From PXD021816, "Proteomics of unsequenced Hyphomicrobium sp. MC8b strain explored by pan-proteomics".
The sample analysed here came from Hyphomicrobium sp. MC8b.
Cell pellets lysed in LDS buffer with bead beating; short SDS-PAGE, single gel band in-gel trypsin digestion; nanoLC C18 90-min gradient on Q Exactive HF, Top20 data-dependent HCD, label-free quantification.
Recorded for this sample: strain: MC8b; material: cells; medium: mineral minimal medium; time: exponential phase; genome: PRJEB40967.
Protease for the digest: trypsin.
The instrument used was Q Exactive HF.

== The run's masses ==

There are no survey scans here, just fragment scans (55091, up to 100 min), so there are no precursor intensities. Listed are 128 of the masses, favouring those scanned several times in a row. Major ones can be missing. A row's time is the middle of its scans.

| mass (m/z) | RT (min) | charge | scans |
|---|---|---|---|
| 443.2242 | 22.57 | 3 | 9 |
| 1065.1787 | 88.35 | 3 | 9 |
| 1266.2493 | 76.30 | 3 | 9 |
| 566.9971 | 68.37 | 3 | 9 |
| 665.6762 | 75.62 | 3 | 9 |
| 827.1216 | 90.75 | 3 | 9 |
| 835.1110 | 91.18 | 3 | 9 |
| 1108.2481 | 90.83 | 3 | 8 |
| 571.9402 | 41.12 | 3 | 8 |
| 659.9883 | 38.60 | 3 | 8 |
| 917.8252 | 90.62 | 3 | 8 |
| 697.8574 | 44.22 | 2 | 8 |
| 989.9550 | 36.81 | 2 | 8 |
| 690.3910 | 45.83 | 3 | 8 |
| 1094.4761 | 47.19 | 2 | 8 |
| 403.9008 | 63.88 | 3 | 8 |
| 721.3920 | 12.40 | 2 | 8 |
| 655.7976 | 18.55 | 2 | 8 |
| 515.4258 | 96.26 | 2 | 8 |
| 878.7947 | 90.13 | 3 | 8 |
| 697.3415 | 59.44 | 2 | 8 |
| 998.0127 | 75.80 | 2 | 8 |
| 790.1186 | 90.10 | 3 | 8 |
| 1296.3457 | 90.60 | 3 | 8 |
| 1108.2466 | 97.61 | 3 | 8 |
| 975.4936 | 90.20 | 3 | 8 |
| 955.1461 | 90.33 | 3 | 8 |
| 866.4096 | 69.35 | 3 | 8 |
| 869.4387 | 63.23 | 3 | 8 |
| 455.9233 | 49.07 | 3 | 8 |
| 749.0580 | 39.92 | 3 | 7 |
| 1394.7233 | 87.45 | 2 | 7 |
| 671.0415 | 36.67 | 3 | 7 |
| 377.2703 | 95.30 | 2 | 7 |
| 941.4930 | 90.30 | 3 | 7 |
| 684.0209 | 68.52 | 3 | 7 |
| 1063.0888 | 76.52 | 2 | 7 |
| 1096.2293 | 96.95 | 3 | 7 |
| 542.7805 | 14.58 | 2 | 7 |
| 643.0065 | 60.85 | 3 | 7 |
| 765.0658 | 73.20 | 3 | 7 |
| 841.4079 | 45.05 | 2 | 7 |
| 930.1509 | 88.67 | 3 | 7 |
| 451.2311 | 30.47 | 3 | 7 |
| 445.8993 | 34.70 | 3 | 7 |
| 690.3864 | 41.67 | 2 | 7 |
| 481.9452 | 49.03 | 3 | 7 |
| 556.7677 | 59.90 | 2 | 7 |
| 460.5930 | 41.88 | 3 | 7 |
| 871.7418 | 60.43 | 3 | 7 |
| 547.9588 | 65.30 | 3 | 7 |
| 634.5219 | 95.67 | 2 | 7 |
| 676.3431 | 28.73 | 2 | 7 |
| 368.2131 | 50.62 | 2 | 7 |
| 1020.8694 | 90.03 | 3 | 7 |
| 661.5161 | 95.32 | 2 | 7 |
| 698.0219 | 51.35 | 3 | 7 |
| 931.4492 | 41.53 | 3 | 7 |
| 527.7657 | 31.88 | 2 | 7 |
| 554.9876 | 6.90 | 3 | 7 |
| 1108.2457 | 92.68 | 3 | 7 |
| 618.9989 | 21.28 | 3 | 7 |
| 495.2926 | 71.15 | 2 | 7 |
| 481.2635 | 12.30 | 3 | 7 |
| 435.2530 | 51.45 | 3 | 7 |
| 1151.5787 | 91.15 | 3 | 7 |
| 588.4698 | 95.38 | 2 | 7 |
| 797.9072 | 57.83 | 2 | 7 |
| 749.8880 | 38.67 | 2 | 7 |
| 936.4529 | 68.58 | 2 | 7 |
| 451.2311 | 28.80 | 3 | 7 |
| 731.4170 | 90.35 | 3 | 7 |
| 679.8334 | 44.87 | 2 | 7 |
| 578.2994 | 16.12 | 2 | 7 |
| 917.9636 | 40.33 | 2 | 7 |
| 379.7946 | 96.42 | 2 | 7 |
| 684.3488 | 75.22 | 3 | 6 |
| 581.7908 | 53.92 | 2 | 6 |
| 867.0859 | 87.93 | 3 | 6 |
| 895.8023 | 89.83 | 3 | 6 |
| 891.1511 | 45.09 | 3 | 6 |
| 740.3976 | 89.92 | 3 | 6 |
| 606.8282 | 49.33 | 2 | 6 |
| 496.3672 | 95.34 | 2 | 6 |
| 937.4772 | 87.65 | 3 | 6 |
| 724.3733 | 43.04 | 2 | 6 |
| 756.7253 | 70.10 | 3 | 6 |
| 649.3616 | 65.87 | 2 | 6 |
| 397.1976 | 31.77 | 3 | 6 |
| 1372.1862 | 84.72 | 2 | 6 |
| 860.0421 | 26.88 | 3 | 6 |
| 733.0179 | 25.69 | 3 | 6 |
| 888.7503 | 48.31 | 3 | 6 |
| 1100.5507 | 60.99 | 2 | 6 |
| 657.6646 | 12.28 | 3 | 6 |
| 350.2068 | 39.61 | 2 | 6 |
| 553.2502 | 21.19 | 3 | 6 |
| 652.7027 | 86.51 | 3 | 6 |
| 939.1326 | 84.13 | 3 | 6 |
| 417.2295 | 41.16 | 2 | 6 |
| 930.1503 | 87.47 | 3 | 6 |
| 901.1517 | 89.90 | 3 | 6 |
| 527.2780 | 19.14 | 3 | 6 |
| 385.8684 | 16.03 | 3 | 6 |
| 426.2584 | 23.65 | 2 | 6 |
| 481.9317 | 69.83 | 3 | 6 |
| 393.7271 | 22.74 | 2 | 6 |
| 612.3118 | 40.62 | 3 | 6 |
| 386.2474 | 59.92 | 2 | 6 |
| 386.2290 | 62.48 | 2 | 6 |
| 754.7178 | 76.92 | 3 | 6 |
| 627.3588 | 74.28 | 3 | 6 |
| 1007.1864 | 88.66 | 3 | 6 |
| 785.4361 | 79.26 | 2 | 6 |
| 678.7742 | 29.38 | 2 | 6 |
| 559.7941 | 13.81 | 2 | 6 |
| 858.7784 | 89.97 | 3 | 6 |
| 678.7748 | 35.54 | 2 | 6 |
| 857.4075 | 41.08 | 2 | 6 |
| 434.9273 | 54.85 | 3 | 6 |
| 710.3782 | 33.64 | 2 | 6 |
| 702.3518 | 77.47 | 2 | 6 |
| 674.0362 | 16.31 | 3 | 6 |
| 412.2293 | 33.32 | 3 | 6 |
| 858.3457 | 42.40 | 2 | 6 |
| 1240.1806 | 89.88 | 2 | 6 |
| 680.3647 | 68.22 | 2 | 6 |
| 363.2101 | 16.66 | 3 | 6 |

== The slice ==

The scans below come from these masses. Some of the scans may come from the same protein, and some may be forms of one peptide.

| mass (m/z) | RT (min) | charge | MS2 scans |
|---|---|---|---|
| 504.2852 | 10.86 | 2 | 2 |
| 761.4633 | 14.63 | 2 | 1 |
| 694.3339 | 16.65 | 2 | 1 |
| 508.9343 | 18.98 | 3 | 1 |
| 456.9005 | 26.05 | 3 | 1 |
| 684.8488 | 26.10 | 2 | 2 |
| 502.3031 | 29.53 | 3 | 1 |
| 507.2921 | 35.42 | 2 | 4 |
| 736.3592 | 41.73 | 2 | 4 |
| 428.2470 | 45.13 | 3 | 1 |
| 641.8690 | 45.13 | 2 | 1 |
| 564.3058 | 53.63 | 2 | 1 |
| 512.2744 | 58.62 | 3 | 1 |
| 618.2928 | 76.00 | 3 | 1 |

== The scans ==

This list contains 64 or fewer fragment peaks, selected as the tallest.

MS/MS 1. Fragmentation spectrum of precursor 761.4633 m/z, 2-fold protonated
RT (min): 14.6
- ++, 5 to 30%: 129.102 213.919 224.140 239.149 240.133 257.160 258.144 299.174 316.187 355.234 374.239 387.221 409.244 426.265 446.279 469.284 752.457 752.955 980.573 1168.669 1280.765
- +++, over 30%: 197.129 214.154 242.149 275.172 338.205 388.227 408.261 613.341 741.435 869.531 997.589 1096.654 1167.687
Peaks accounted for: 613.341 (y5) | 741.435 (y6 +K) | 869.531 (y7 +K) | 997.589 (y8 +Q) | 1096.654 (y9 +V) | 1167.687 (y10 +A) | 1280.765 (y11 +L) | 242.149 (b2 +QL) | 355.234 (b3 +L) | 426.265 (b4 +A) | 980.573 (y8-NH3) | 224.140 (b2-H2O) | 338.205 (b3-NH3) | 408.261 (b4-H2O) | 409.244 (b4-NH3) | 214.154 (a2) | 752.457 (precursor-H2O++) | 752.955 (precursor-NH3++) | 197.129 (int(PV)) | 257.160 (int(QK))
Candidate: QLLAVQKKPVNQR, 99%
Source protein: CarD family transcriptional regulator (HYPDE_38968, N0B8U9, Hyphomicrobium denitrificans)

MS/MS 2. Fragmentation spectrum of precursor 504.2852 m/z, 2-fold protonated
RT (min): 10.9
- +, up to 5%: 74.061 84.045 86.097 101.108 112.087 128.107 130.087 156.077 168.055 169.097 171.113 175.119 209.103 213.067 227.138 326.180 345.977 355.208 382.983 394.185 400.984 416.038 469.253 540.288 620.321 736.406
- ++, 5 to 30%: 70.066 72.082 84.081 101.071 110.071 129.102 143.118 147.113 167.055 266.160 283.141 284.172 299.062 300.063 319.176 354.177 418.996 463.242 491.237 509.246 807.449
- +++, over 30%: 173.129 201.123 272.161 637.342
Peaks accounted for: 147.113 (y1 +K) | 284.172 (y2 +H) | 355.208 (y3 +A) | 469.253 (y4 +N) | 540.288 (y5 +A) | 637.342 (y6 +P) | 319.176 (y6++) | 736.406 (y7 +V) | 807.449 (y8 +A) | 201.123 (b2 +TV) | 272.161 (b3 +A) | 129.102 (y1-H2O) | 130.087 (y1-NH3) | 266.160 (y2-H2O) | 620.321 (y6-NH3) | 74.061 (a1) | 173.129 (a2) | 143.118 (int(VA-CO)) | 169.097 (int(PA)) | 171.113 (int(VA)) | 209.103 (int(AH)) | 283.141 (int(PAN)) | 354.177 (int(PANA)) | 394.185 (int(ANAH)) | 491.237 (int(PANAH)) | 70.066 (P immonium) | 72.082 (V immonium) | 84.081 (K-NH3 immonium) | 101.108 (K immonium) | 110.071 (H immonium)
Candidate: TVAVPANAHK, 99%
Source protein: a variant or close relative of CarD family transcriptional regulator (HYPDE_38968, N0B8U9, Hyphomicrobium denitrificans)

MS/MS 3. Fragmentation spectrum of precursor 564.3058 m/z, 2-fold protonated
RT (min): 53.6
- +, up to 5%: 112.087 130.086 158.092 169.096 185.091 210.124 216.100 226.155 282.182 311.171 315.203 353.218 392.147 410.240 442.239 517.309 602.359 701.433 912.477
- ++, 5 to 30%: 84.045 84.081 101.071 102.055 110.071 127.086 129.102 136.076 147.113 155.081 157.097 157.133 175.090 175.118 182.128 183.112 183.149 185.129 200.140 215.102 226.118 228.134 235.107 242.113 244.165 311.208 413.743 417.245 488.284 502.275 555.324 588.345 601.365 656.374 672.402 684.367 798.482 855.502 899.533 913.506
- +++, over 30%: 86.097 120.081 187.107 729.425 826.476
Peaks accounted for: 175.118 (y1 +R) | 417.245 (y3 +IE) | 488.284 (y4 +A) | 601.365 (y5 +L) | 672.402 (y6 +A) | 729.425 (y7 +G) | 826.476 (y8 +P) | 413.743 (y8++) | 913.506 (y9 +S) | 215.102 (b2 +DV) | 158.092 (y1-NH3) | 187.107 (a2) | 127.086 (int(PG-CO)) | 155.081 (int(PG)) | 157.097 (int(SP-CO)) | 157.133 (int(AL-CO)) | 185.091 (int(SP)) | 185.129 (int(AL)) | 226.118 (int(PGA)) | 242.113 (int(SPG)) | 410.240 (int(PGALA)) | 84.045 (E-H2O immonium) | 86.097 (L/I immonium) | 102.055 (E immonium) | 112.087 (R-NH3 immonium)
Candidate: DVSPGALAIER, 99%
Source protein: Bifunctional protein GlmU (glmU, A0A1I7NV43, Hyphomicrobium facile)

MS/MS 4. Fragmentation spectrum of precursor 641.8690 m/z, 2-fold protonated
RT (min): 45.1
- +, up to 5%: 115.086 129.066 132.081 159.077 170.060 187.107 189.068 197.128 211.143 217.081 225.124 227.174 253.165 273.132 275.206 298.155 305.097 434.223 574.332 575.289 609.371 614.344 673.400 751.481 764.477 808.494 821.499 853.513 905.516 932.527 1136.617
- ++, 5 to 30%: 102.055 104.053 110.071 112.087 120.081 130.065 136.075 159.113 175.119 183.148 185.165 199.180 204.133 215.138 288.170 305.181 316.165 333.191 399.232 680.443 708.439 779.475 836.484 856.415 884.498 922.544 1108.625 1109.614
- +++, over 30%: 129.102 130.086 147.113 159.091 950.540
Peaks accounted for: 147.113 (y1 +K) | 333.191 (y2 +W) | 575.289 (y5 +AGN) | 884.498 (y8 +PLV) | 399.232 (b3 +EIR) | 609.371 (b5 +PL) | 708.439 (b6 +V) | 779.475 (b7 +A) | 950.540 (b9 +GN) | 1136.617 (b10 +W) | 129.102 (y1-H2O) | 130.086 (y1-NH3) | 316.165 (y2-NH3) | 225.124 (b2-H2O) | 932.527 (b9-H2O) | 102.055 (a1) | 215.138 (a2) | 680.443 (a6) | 751.481 (a7) | 922.544 (a9) | 1108.625 (a10) | 129.066 (int(AG)) | 183.148 (int(PL-CO)) | 211.143 (int(PL)) | 112.087 (R-NH3 immonium) | 159.091 (W immonium)
Candidate: EIRPLVAGNWK, 99%
Source protein: Triosephosphate isomerase (tpiA, A0A1I7NW68, Hyphomicrobium facile)

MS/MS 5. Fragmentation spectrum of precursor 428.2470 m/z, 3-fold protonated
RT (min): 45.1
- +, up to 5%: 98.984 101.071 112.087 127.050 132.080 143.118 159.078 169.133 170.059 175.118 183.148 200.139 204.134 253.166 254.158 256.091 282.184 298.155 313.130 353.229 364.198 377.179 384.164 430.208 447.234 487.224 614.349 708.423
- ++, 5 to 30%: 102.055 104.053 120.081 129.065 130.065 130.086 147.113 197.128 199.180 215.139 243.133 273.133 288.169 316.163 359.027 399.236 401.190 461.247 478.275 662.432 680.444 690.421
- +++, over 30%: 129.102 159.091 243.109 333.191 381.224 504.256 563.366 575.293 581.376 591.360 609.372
Same neutral mass as scan 4, in a different charge state and at about the same time. Shared peaks include that scan's b3, b5, y1, y2 and y5.
Peaks accounted for: 147.113 (y1 +K) | 333.191 (y2 +W) | 447.234 (y3 +N) | 504.256 (y4 +G) | 575.293 (y5 +A) | 243.133 (b2 +EI) | 399.236 (b3 +R) | 609.372 (b5 +PL) | 129.102 (y1-H2O) | 130.086 (y1-NH3) | 316.163 (y2-NH3) | 430.208 (y3-NH3) | 487.224 (y4-NH3) | 381.224 (b3-H2O) | 478.275 (b4-H2O) | 591.360 (b5-H2O) | 102.055 (a1) | 215.139 (a2) | 581.376 (a5) | 101.071 (int(AG-CO)) | 129.065 (int(AG)) | 243.109 (int(AGN)) | 254.158 (int(RP)) | 112.087 (R-NH3 immonium) | 159.091 (W immonium)
Candidate: EIRPLVAGNWK, 99%
Source protein: Triosephosphate isomerase (tpiA, A0A1I7NW68, Hyphomicrobium facile)

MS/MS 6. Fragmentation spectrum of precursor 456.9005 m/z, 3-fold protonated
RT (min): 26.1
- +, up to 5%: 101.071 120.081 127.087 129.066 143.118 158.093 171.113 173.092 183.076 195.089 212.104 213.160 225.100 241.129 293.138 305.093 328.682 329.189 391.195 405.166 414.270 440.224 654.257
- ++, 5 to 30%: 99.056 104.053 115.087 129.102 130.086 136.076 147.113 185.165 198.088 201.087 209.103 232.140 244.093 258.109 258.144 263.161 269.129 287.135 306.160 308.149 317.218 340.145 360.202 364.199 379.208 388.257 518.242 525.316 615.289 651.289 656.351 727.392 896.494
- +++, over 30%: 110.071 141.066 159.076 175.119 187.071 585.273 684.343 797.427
Peaks accounted for: 175.119 (y1 +R) | 391.195 (y3 +SE) | 585.273 (y5 +GH) | 293.138 (y5++) | 684.343 (y6 +V) | 797.427 (y7 +I) | 896.494 (y8 +V) | 187.071 (b2 +DA) | 244.093 (b3 +G) | 158.093 (y1-NH3) | 287.135 (y2-NH3) | 159.076 (a2) | 101.071 (int(AG-CO)) | 129.066 (int(AG)) | 143.118 (int(AV-CO)) | 171.113 (int(AV)) | 185.165 (int(VI-CO)) | 195.089 (int(GH)) | 213.160 (int(VI)) | 225.100 (int(HS)) | 258.144 (int(SAV)) | 110.071 (H immonium)
Candidate: DAGASAVIVGHSER, 99%
Source protein: Triosephosphate isomerase (tpiA, A0A1I7NW68, Hyphomicrobium facile)

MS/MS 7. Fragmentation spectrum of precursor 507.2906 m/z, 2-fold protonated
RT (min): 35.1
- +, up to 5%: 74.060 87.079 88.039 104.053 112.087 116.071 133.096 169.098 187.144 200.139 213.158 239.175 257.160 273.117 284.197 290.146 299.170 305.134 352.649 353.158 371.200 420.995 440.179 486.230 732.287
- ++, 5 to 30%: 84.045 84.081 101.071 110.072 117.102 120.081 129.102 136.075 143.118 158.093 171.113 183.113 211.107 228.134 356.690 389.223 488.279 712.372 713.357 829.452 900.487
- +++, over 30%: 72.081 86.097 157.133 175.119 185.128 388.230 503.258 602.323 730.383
Peaks accounted for: 175.119 (y1 +R) | 388.230 (y4 +GGV) | 503.258 (y5 +D) | 602.323 (y6 +V) | 730.383 (y7 +Q) | 829.452 (y8 +V) | 900.487 (y9 +A) | 185.128 (b2 +IA) | 284.197 (b3 +V) | 158.093 (y1-NH3) | 257.160 (y2-NH3) | 371.200 (y4-NH3) | 486.230 (y5-NH3) | 712.372 (y7-H2O) | 713.357 (y7-NH3) | 356.690 (y7-H2O++) | 157.133 (a2) | 143.118 (int(AV-CO)) | 171.113 (int(AV)) | 200.139 (int(VQ-CO)) | 228.134 (int(VQ)) | 299.170 (int(AVQ)) | 72.081 (V immonium) | 84.045 (Q-NH3 immonium) | 86.097 (L/I immonium) | 88.039 (D immonium) | 101.071 (Q immonium) | 112.087 (R-NH3 immonium)
Candidate: IAVQVDGGVR, 99%

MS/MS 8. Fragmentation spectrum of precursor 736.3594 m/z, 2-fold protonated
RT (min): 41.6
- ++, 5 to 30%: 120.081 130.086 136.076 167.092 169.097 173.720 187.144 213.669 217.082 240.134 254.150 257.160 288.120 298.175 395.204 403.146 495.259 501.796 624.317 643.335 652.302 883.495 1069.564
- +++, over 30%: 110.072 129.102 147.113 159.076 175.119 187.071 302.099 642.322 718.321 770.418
Peaks accounted for: no assignments
Candidate: not identified

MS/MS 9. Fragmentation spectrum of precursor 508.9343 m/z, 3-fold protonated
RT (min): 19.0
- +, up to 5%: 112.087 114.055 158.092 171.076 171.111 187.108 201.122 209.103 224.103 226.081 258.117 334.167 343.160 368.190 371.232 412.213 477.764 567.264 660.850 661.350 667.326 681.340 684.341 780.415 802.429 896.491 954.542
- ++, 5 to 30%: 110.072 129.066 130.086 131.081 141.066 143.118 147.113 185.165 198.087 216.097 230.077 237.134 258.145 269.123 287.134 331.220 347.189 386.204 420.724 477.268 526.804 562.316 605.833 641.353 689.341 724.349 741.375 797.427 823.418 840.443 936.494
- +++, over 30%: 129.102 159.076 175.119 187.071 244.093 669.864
Compared with scan 6, this peptide measures about 156.10 Da heavier. Shared peaks include that scan's b2, b3 and y1. Shifted by that mass: scan 6's y5 to 741.375 (y6 here), y6 to 840.443 (y7 here).
Peaks accounted for: 175.119 (y1 +R) | 331.220 (y2 +R) | 741.375 (y6) | 840.443 (y7 +V) | 420.724 (y7++) | 477.268 (y8++ +I) | 526.804 (y9++ +V) | 562.316 (y10++ +A) | 605.833 (y11++ +S) | 641.353 (y12++ +A) | 669.864 (y13++ +G) | 187.071 (b2 +DA) | 244.093 (b3 +G) | 158.092 (y1-NH3) | 667.326 (y5-NH3) | 334.167 (y5-NH3++) | 724.349 (y6-NH3) | 412.213 (y7-NH3++) | 936.494 (y8-NH3) | 661.350 (y13-NH3++) | 226.081 (b3-H2O) | 159.076 (a2) | 216.097 (a3) | 129.066 (int(AG)) | 143.118 (int(AV-CO)) | 171.111 (int(AV)) | 258.145 (int(SAV)) | 287.134 (int(AGAS)) | 110.072 (H immonium) | 112.087 (R-NH3 immonium)
Candidate: DAGASAVIVGHSERR, 99%
Source protein: Triosephosphate isomerase (tpiA, A0A1I7NW68, Hyphomicrobium facile)

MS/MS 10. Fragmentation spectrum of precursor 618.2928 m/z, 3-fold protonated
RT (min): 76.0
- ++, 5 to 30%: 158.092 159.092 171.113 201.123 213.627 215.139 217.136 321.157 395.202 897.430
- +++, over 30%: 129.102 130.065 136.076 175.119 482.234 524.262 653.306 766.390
Peaks accounted for: 175.119 (y1 +R) | 524.262 (y3 +WY) | 653.306 (y4 +E) | 766.390 (y5 +L) | 897.430 (y6 +M) | 395.202 (b4) | 482.234 (b5 +S) | 158.092 (y1-NH3) | 321.157 (y2-NH3) | 201.123 (int(SL)) | 136.076 (Y immonium) | 159.092 (W immonium)
Candidate: GSLHSPEFTMLEWYR, 99%
Source protein: Lysyl-tRNA synthetase, class 2 (SAMN04488557_3920, A0A1I7NWB0, Hyphomicrobium facile)

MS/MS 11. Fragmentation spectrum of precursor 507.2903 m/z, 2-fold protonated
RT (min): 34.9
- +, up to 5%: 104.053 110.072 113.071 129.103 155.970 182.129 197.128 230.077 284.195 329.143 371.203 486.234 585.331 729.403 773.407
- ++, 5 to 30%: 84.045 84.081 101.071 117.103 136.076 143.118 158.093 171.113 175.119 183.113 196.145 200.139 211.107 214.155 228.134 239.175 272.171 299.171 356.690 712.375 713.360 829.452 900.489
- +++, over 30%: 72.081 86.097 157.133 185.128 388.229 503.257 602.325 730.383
The same precursor as scan 7 and at about the same time. Recurring here: scan 7's b3, y1, y4, y5, y6, y7, y8 and y9.
Peaks accounted for: 175.119 (y1 +R) | 388.229 (y4 +GGV) | 503.257 (y5 +D) | 602.325 (y6 +V) | 730.383 (y7 +Q) | 829.452 (y8 +V) | 900.489 (y9 +A) | 185.128 (b2 +IA) | 284.195 (b3 +V) | 158.093 (y1-NH3) | 371.203 (y4-NH3) | 486.234 (y5-NH3) | 712.375 (y7-H2O) | 713.360 (y7-NH3) | 356.690 (y7-H2O++) | 157.133 (a2) | 143.118 (int(AV-CO)) | 171.113 (int(AV)) | 200.139 (int(VQ-CO)) | 228.134 (int(VQ)) | 230.077 (int(DGG)) | 299.171 (int(AVQ)) | 329.143 (int(VDGG)) | 72.081 (V immonium) | 84.045 (Q-NH3 immonium) | 86.097 (L/I immonium) | 101.071 (Q immonium)
Candidate: IAVQVDGGVR, 99%

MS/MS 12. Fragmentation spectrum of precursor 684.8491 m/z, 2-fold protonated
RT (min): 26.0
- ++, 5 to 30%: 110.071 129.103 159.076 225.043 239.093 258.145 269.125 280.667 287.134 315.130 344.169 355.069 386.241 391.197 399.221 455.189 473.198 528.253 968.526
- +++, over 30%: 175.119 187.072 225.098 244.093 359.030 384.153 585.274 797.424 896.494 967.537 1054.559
Same neutral mass as scan 6, at another charge and at about the same time. The peaks in common include scan 6's b2, b3, y1, y3, y5, y7 and y8.
Peaks accounted for: 175.119 (y1 +R) | 391.197 (y3 +SE) | 528.253 (y4 +H) | 585.274 (y5 +G) | 797.424 (y7 +IV) | 399.221 (y7++) | 896.494 (y8 +V) | 967.537 (y9 +A) | 1054.559 (y10 +S) | 187.072 (b2 +DA) | 244.093 (b3 +G) | 315.130 (b4 +A) | 473.198 (b6 +SA) | 287.134 (y2-NH3) | 384.153 (b5-H2O) | 455.189 (b6-H2O) | 159.076 (a2) | 225.098 (int(HS)) | 258.145 (int(SAV)) | 110.071 (H immonium)
Candidate: DAGASAVIVGHSER, 99%
Source protein: Triosephosphate isomerase (tpiA, A0A1I7NW68, Hyphomicrobium facile)

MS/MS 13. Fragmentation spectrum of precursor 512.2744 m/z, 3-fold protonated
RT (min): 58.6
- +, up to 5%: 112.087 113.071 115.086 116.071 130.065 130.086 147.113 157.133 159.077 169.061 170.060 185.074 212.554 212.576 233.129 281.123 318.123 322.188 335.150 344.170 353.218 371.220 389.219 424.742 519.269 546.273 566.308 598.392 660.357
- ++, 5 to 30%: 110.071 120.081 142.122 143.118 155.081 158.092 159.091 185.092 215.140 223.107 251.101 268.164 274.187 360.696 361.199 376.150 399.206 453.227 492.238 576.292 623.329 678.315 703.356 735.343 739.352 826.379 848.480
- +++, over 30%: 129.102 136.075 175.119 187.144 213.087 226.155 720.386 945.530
Peaks accounted for: 175.119 (y1 +R) | 322.188 (y2 +F) | 453.227 (y3 +M) | 566.308 (y4 +I) | 623.329 (y5 +G) | 720.386 (y6 +P) | 360.696 (y6++) | 848.480 (y7 +K) | 424.742 (y7++) | 945.530 (y8 +P) | 215.140 (b2 +TI) | 158.092 (y1-NH3) | 703.356 (y6-NH3) | 399.206 (b7-H2O++) | 187.144 (a2) | 155.081 (int(PG)) | 185.092 (int(PD-CO)) | 213.087 (int(PD)) | 226.155 (int(PK)) | 268.164 (int(PGI)) | 376.150 (int(PDY)) | 389.219 (int(YPK)) | 546.273 (int(PGIMF)) | 112.087 (R-NH3 immonium) | 120.081 (F immonium) | 136.075 (Y immonium)
Candidate: TIPDYPKPGIMFR, 99%
Source protein: Adenine phosphoribosyltransferase (apt, A0A1I7MYN5, Hyphomicrobium facile)

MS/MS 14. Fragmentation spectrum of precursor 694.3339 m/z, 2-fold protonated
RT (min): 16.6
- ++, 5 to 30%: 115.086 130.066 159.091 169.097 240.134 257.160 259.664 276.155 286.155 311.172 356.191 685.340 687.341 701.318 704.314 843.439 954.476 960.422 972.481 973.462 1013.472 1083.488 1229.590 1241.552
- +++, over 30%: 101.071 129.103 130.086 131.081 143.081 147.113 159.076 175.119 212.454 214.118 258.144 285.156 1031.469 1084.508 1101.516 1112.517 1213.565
Peaks accounted for: 147.113 (y1 +K) | 276.155 (y2 +E) | 687.341 (y6) | 843.439 (y7 +R) | 972.481 (y8 +E) | 1101.516 (y9 +E) | 1229.590 (y10 +Q) | 159.076 (b2 +SA) | 701.318 (b6) | 1112.517 (b10) | 1241.552 (b11 +E) | 129.103 (y1-H2O) | 130.086 (y1-NH3) | 258.144 (y2-H2O) | 954.476 (y8-H2O) | 1084.508 (y9-NH3) | 131.081 (a2) | 1213.565 (a11) | 685.340 (precursor-H2O++) | 101.071 (Q immonium) | 159.091 (W immonium)
Candidate: SAQEERPGWAEK, 99%
Source protein: Bifunctional protein GlmU (glmU, A0A1I7NV43, Hyphomicrobium facile)

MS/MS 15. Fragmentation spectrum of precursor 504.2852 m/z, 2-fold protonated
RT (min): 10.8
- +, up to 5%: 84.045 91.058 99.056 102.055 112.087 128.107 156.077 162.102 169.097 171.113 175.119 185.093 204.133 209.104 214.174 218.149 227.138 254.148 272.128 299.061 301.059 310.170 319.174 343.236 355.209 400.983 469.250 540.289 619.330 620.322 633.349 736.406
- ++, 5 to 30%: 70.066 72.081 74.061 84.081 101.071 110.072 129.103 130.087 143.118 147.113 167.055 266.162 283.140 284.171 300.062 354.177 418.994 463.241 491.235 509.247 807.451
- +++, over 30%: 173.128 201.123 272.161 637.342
Same precursor as scan 2 and at about the same time. The peaks in common include scan 2's y2, y3, y4, y5, y6, y6++, y7 and y8.
Peaks accounted for: 147.113 (y1 +K) | 284.171 (y2 +H) | 355.209 (y3 +A) | 469.250 (y4 +N) | 540.289 (y5 +A) | 637.342 (y6 +P) | 319.174 (y6++) | 736.406 (y7 +V) | 807.451 (y8 +A) | 201.123 (b2 +TV) | 272.161 (b3 +A) | 129.103 (y1-H2O) | 130.087 (y1-NH3) | 266.162 (y2-H2O) | 254.148 (b3-H2O) | 74.061 (a1) | 173.128 (a2) | 143.118 (int(VA-CO)) | 169.097 (int(PA)) | 171.113 (int(VA)) | 209.104 (int(AH)) | 283.140 (int(PAN)) | 354.177 (int(PANA)) | 491.235 (int(PANAH)) | 70.066 (P immonium) | 72.081 (V immonium) | 84.081 (K-NH3 immonium) | 110.072 (H immonium)
Candidate: TVAVPANAHK, 99%
Source protein: a variant or close relative of CarD family transcriptional regulator (HYPDE_38968, N0B8U9, Hyphomicrobium denitrificans)

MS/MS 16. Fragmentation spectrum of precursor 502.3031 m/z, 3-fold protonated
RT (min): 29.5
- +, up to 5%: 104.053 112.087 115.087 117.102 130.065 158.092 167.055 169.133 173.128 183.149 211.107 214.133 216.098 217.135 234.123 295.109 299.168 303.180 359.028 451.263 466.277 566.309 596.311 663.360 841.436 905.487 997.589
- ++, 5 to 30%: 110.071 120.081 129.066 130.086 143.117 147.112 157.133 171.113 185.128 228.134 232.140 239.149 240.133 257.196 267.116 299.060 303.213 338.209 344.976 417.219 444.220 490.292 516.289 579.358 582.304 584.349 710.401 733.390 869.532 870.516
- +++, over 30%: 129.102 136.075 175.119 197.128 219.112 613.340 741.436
Compared with scan 1, the neutral mass is about 17.02 Da lighter. Recurring here: scan 1's y5, y6, y7 and y8. Shifted by that mass: that scan's b3 to 338.209.
Peaks accounted for: 175.119 (y1 +R) | 303.180 (y2 +Q) | 417.219 (y3 +N) | 516.289 (y4 +V) | 613.340 (y5 +P) | 741.436 (y6 +K) | 869.532 (y7 +K) | 997.589 (y8 +Q) | 584.349 (y10++ +AV) | 338.209 (b3 +(pyro)-QLL) | 158.092 (y1-NH3) | 596.311 (y5-NH3) | 197.128 (a2) | 112.087 (R-NH3 immonium)
Candidate: (pyro)-QLLAVQKKPVNQR, 99%
Source protein: CarD family transcriptional regulator (HYPDE_38968, N0B8U9, Hyphomicrobium denitrificans)

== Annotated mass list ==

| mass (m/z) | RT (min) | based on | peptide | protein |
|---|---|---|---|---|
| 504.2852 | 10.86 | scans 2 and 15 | TVAVPANAHK | a variant or close relative of CarD family transcriptional regulator (N0B8U9) |
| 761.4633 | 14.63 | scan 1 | QLLAVQKKPVNQR | CarD family transcriptional regulator (N0B8U9) |
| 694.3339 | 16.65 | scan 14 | SAQEERPGWAEK | glmU |
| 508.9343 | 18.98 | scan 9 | DAGASAVIVGHSERR | tpiA |
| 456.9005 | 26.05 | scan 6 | DAGASAVIVGHSER | tpiA |
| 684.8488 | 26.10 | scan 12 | DAGASAVIVGHSER | tpiA |
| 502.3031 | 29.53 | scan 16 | (pyro)-QLLAVQKKPVNQR | CarD family transcriptional regulator (N0B8U9) |
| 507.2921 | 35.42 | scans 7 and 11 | IAVQVDGGVR | - |
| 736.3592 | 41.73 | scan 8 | unknown | - |
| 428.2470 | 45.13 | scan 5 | EIRPLVAGNWK | tpiA |
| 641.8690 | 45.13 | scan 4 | EIRPLVAGNWK | tpiA |
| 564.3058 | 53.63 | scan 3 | DVSPGALAIER | glmU |
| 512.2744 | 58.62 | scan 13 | TIPDYPKPGIMFR | apt |
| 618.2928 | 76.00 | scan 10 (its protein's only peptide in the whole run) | GSLHSPEFTMLEWYR | Lysyl-tRNA synthetase, class 2 (A0A1I7NWB0) (rests on one peptide) |

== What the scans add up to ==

- Scans 1, 2, 15 and 16: 2 peptides of CarD family transcriptional regulator (HYPDE_38968, N0B8U9, Hyphomicrobium denitrificans) or of its close relatives.
- Scans 3 and 14: 2 peptides of Bifunctional protein GlmU (glmU, A0A1I7NV43, Hyphomicrobium facile). These scans cover residues 418-440 of its 454 residues.
- Scans 4, 5, 6, 9 and 12: 3 peptides of Triosephosphate isomerase (tpiA, A0A1I7NW68, Hyphomicrobium facile). These scans cover residues 7-17 and 93-107 of its 258 residues.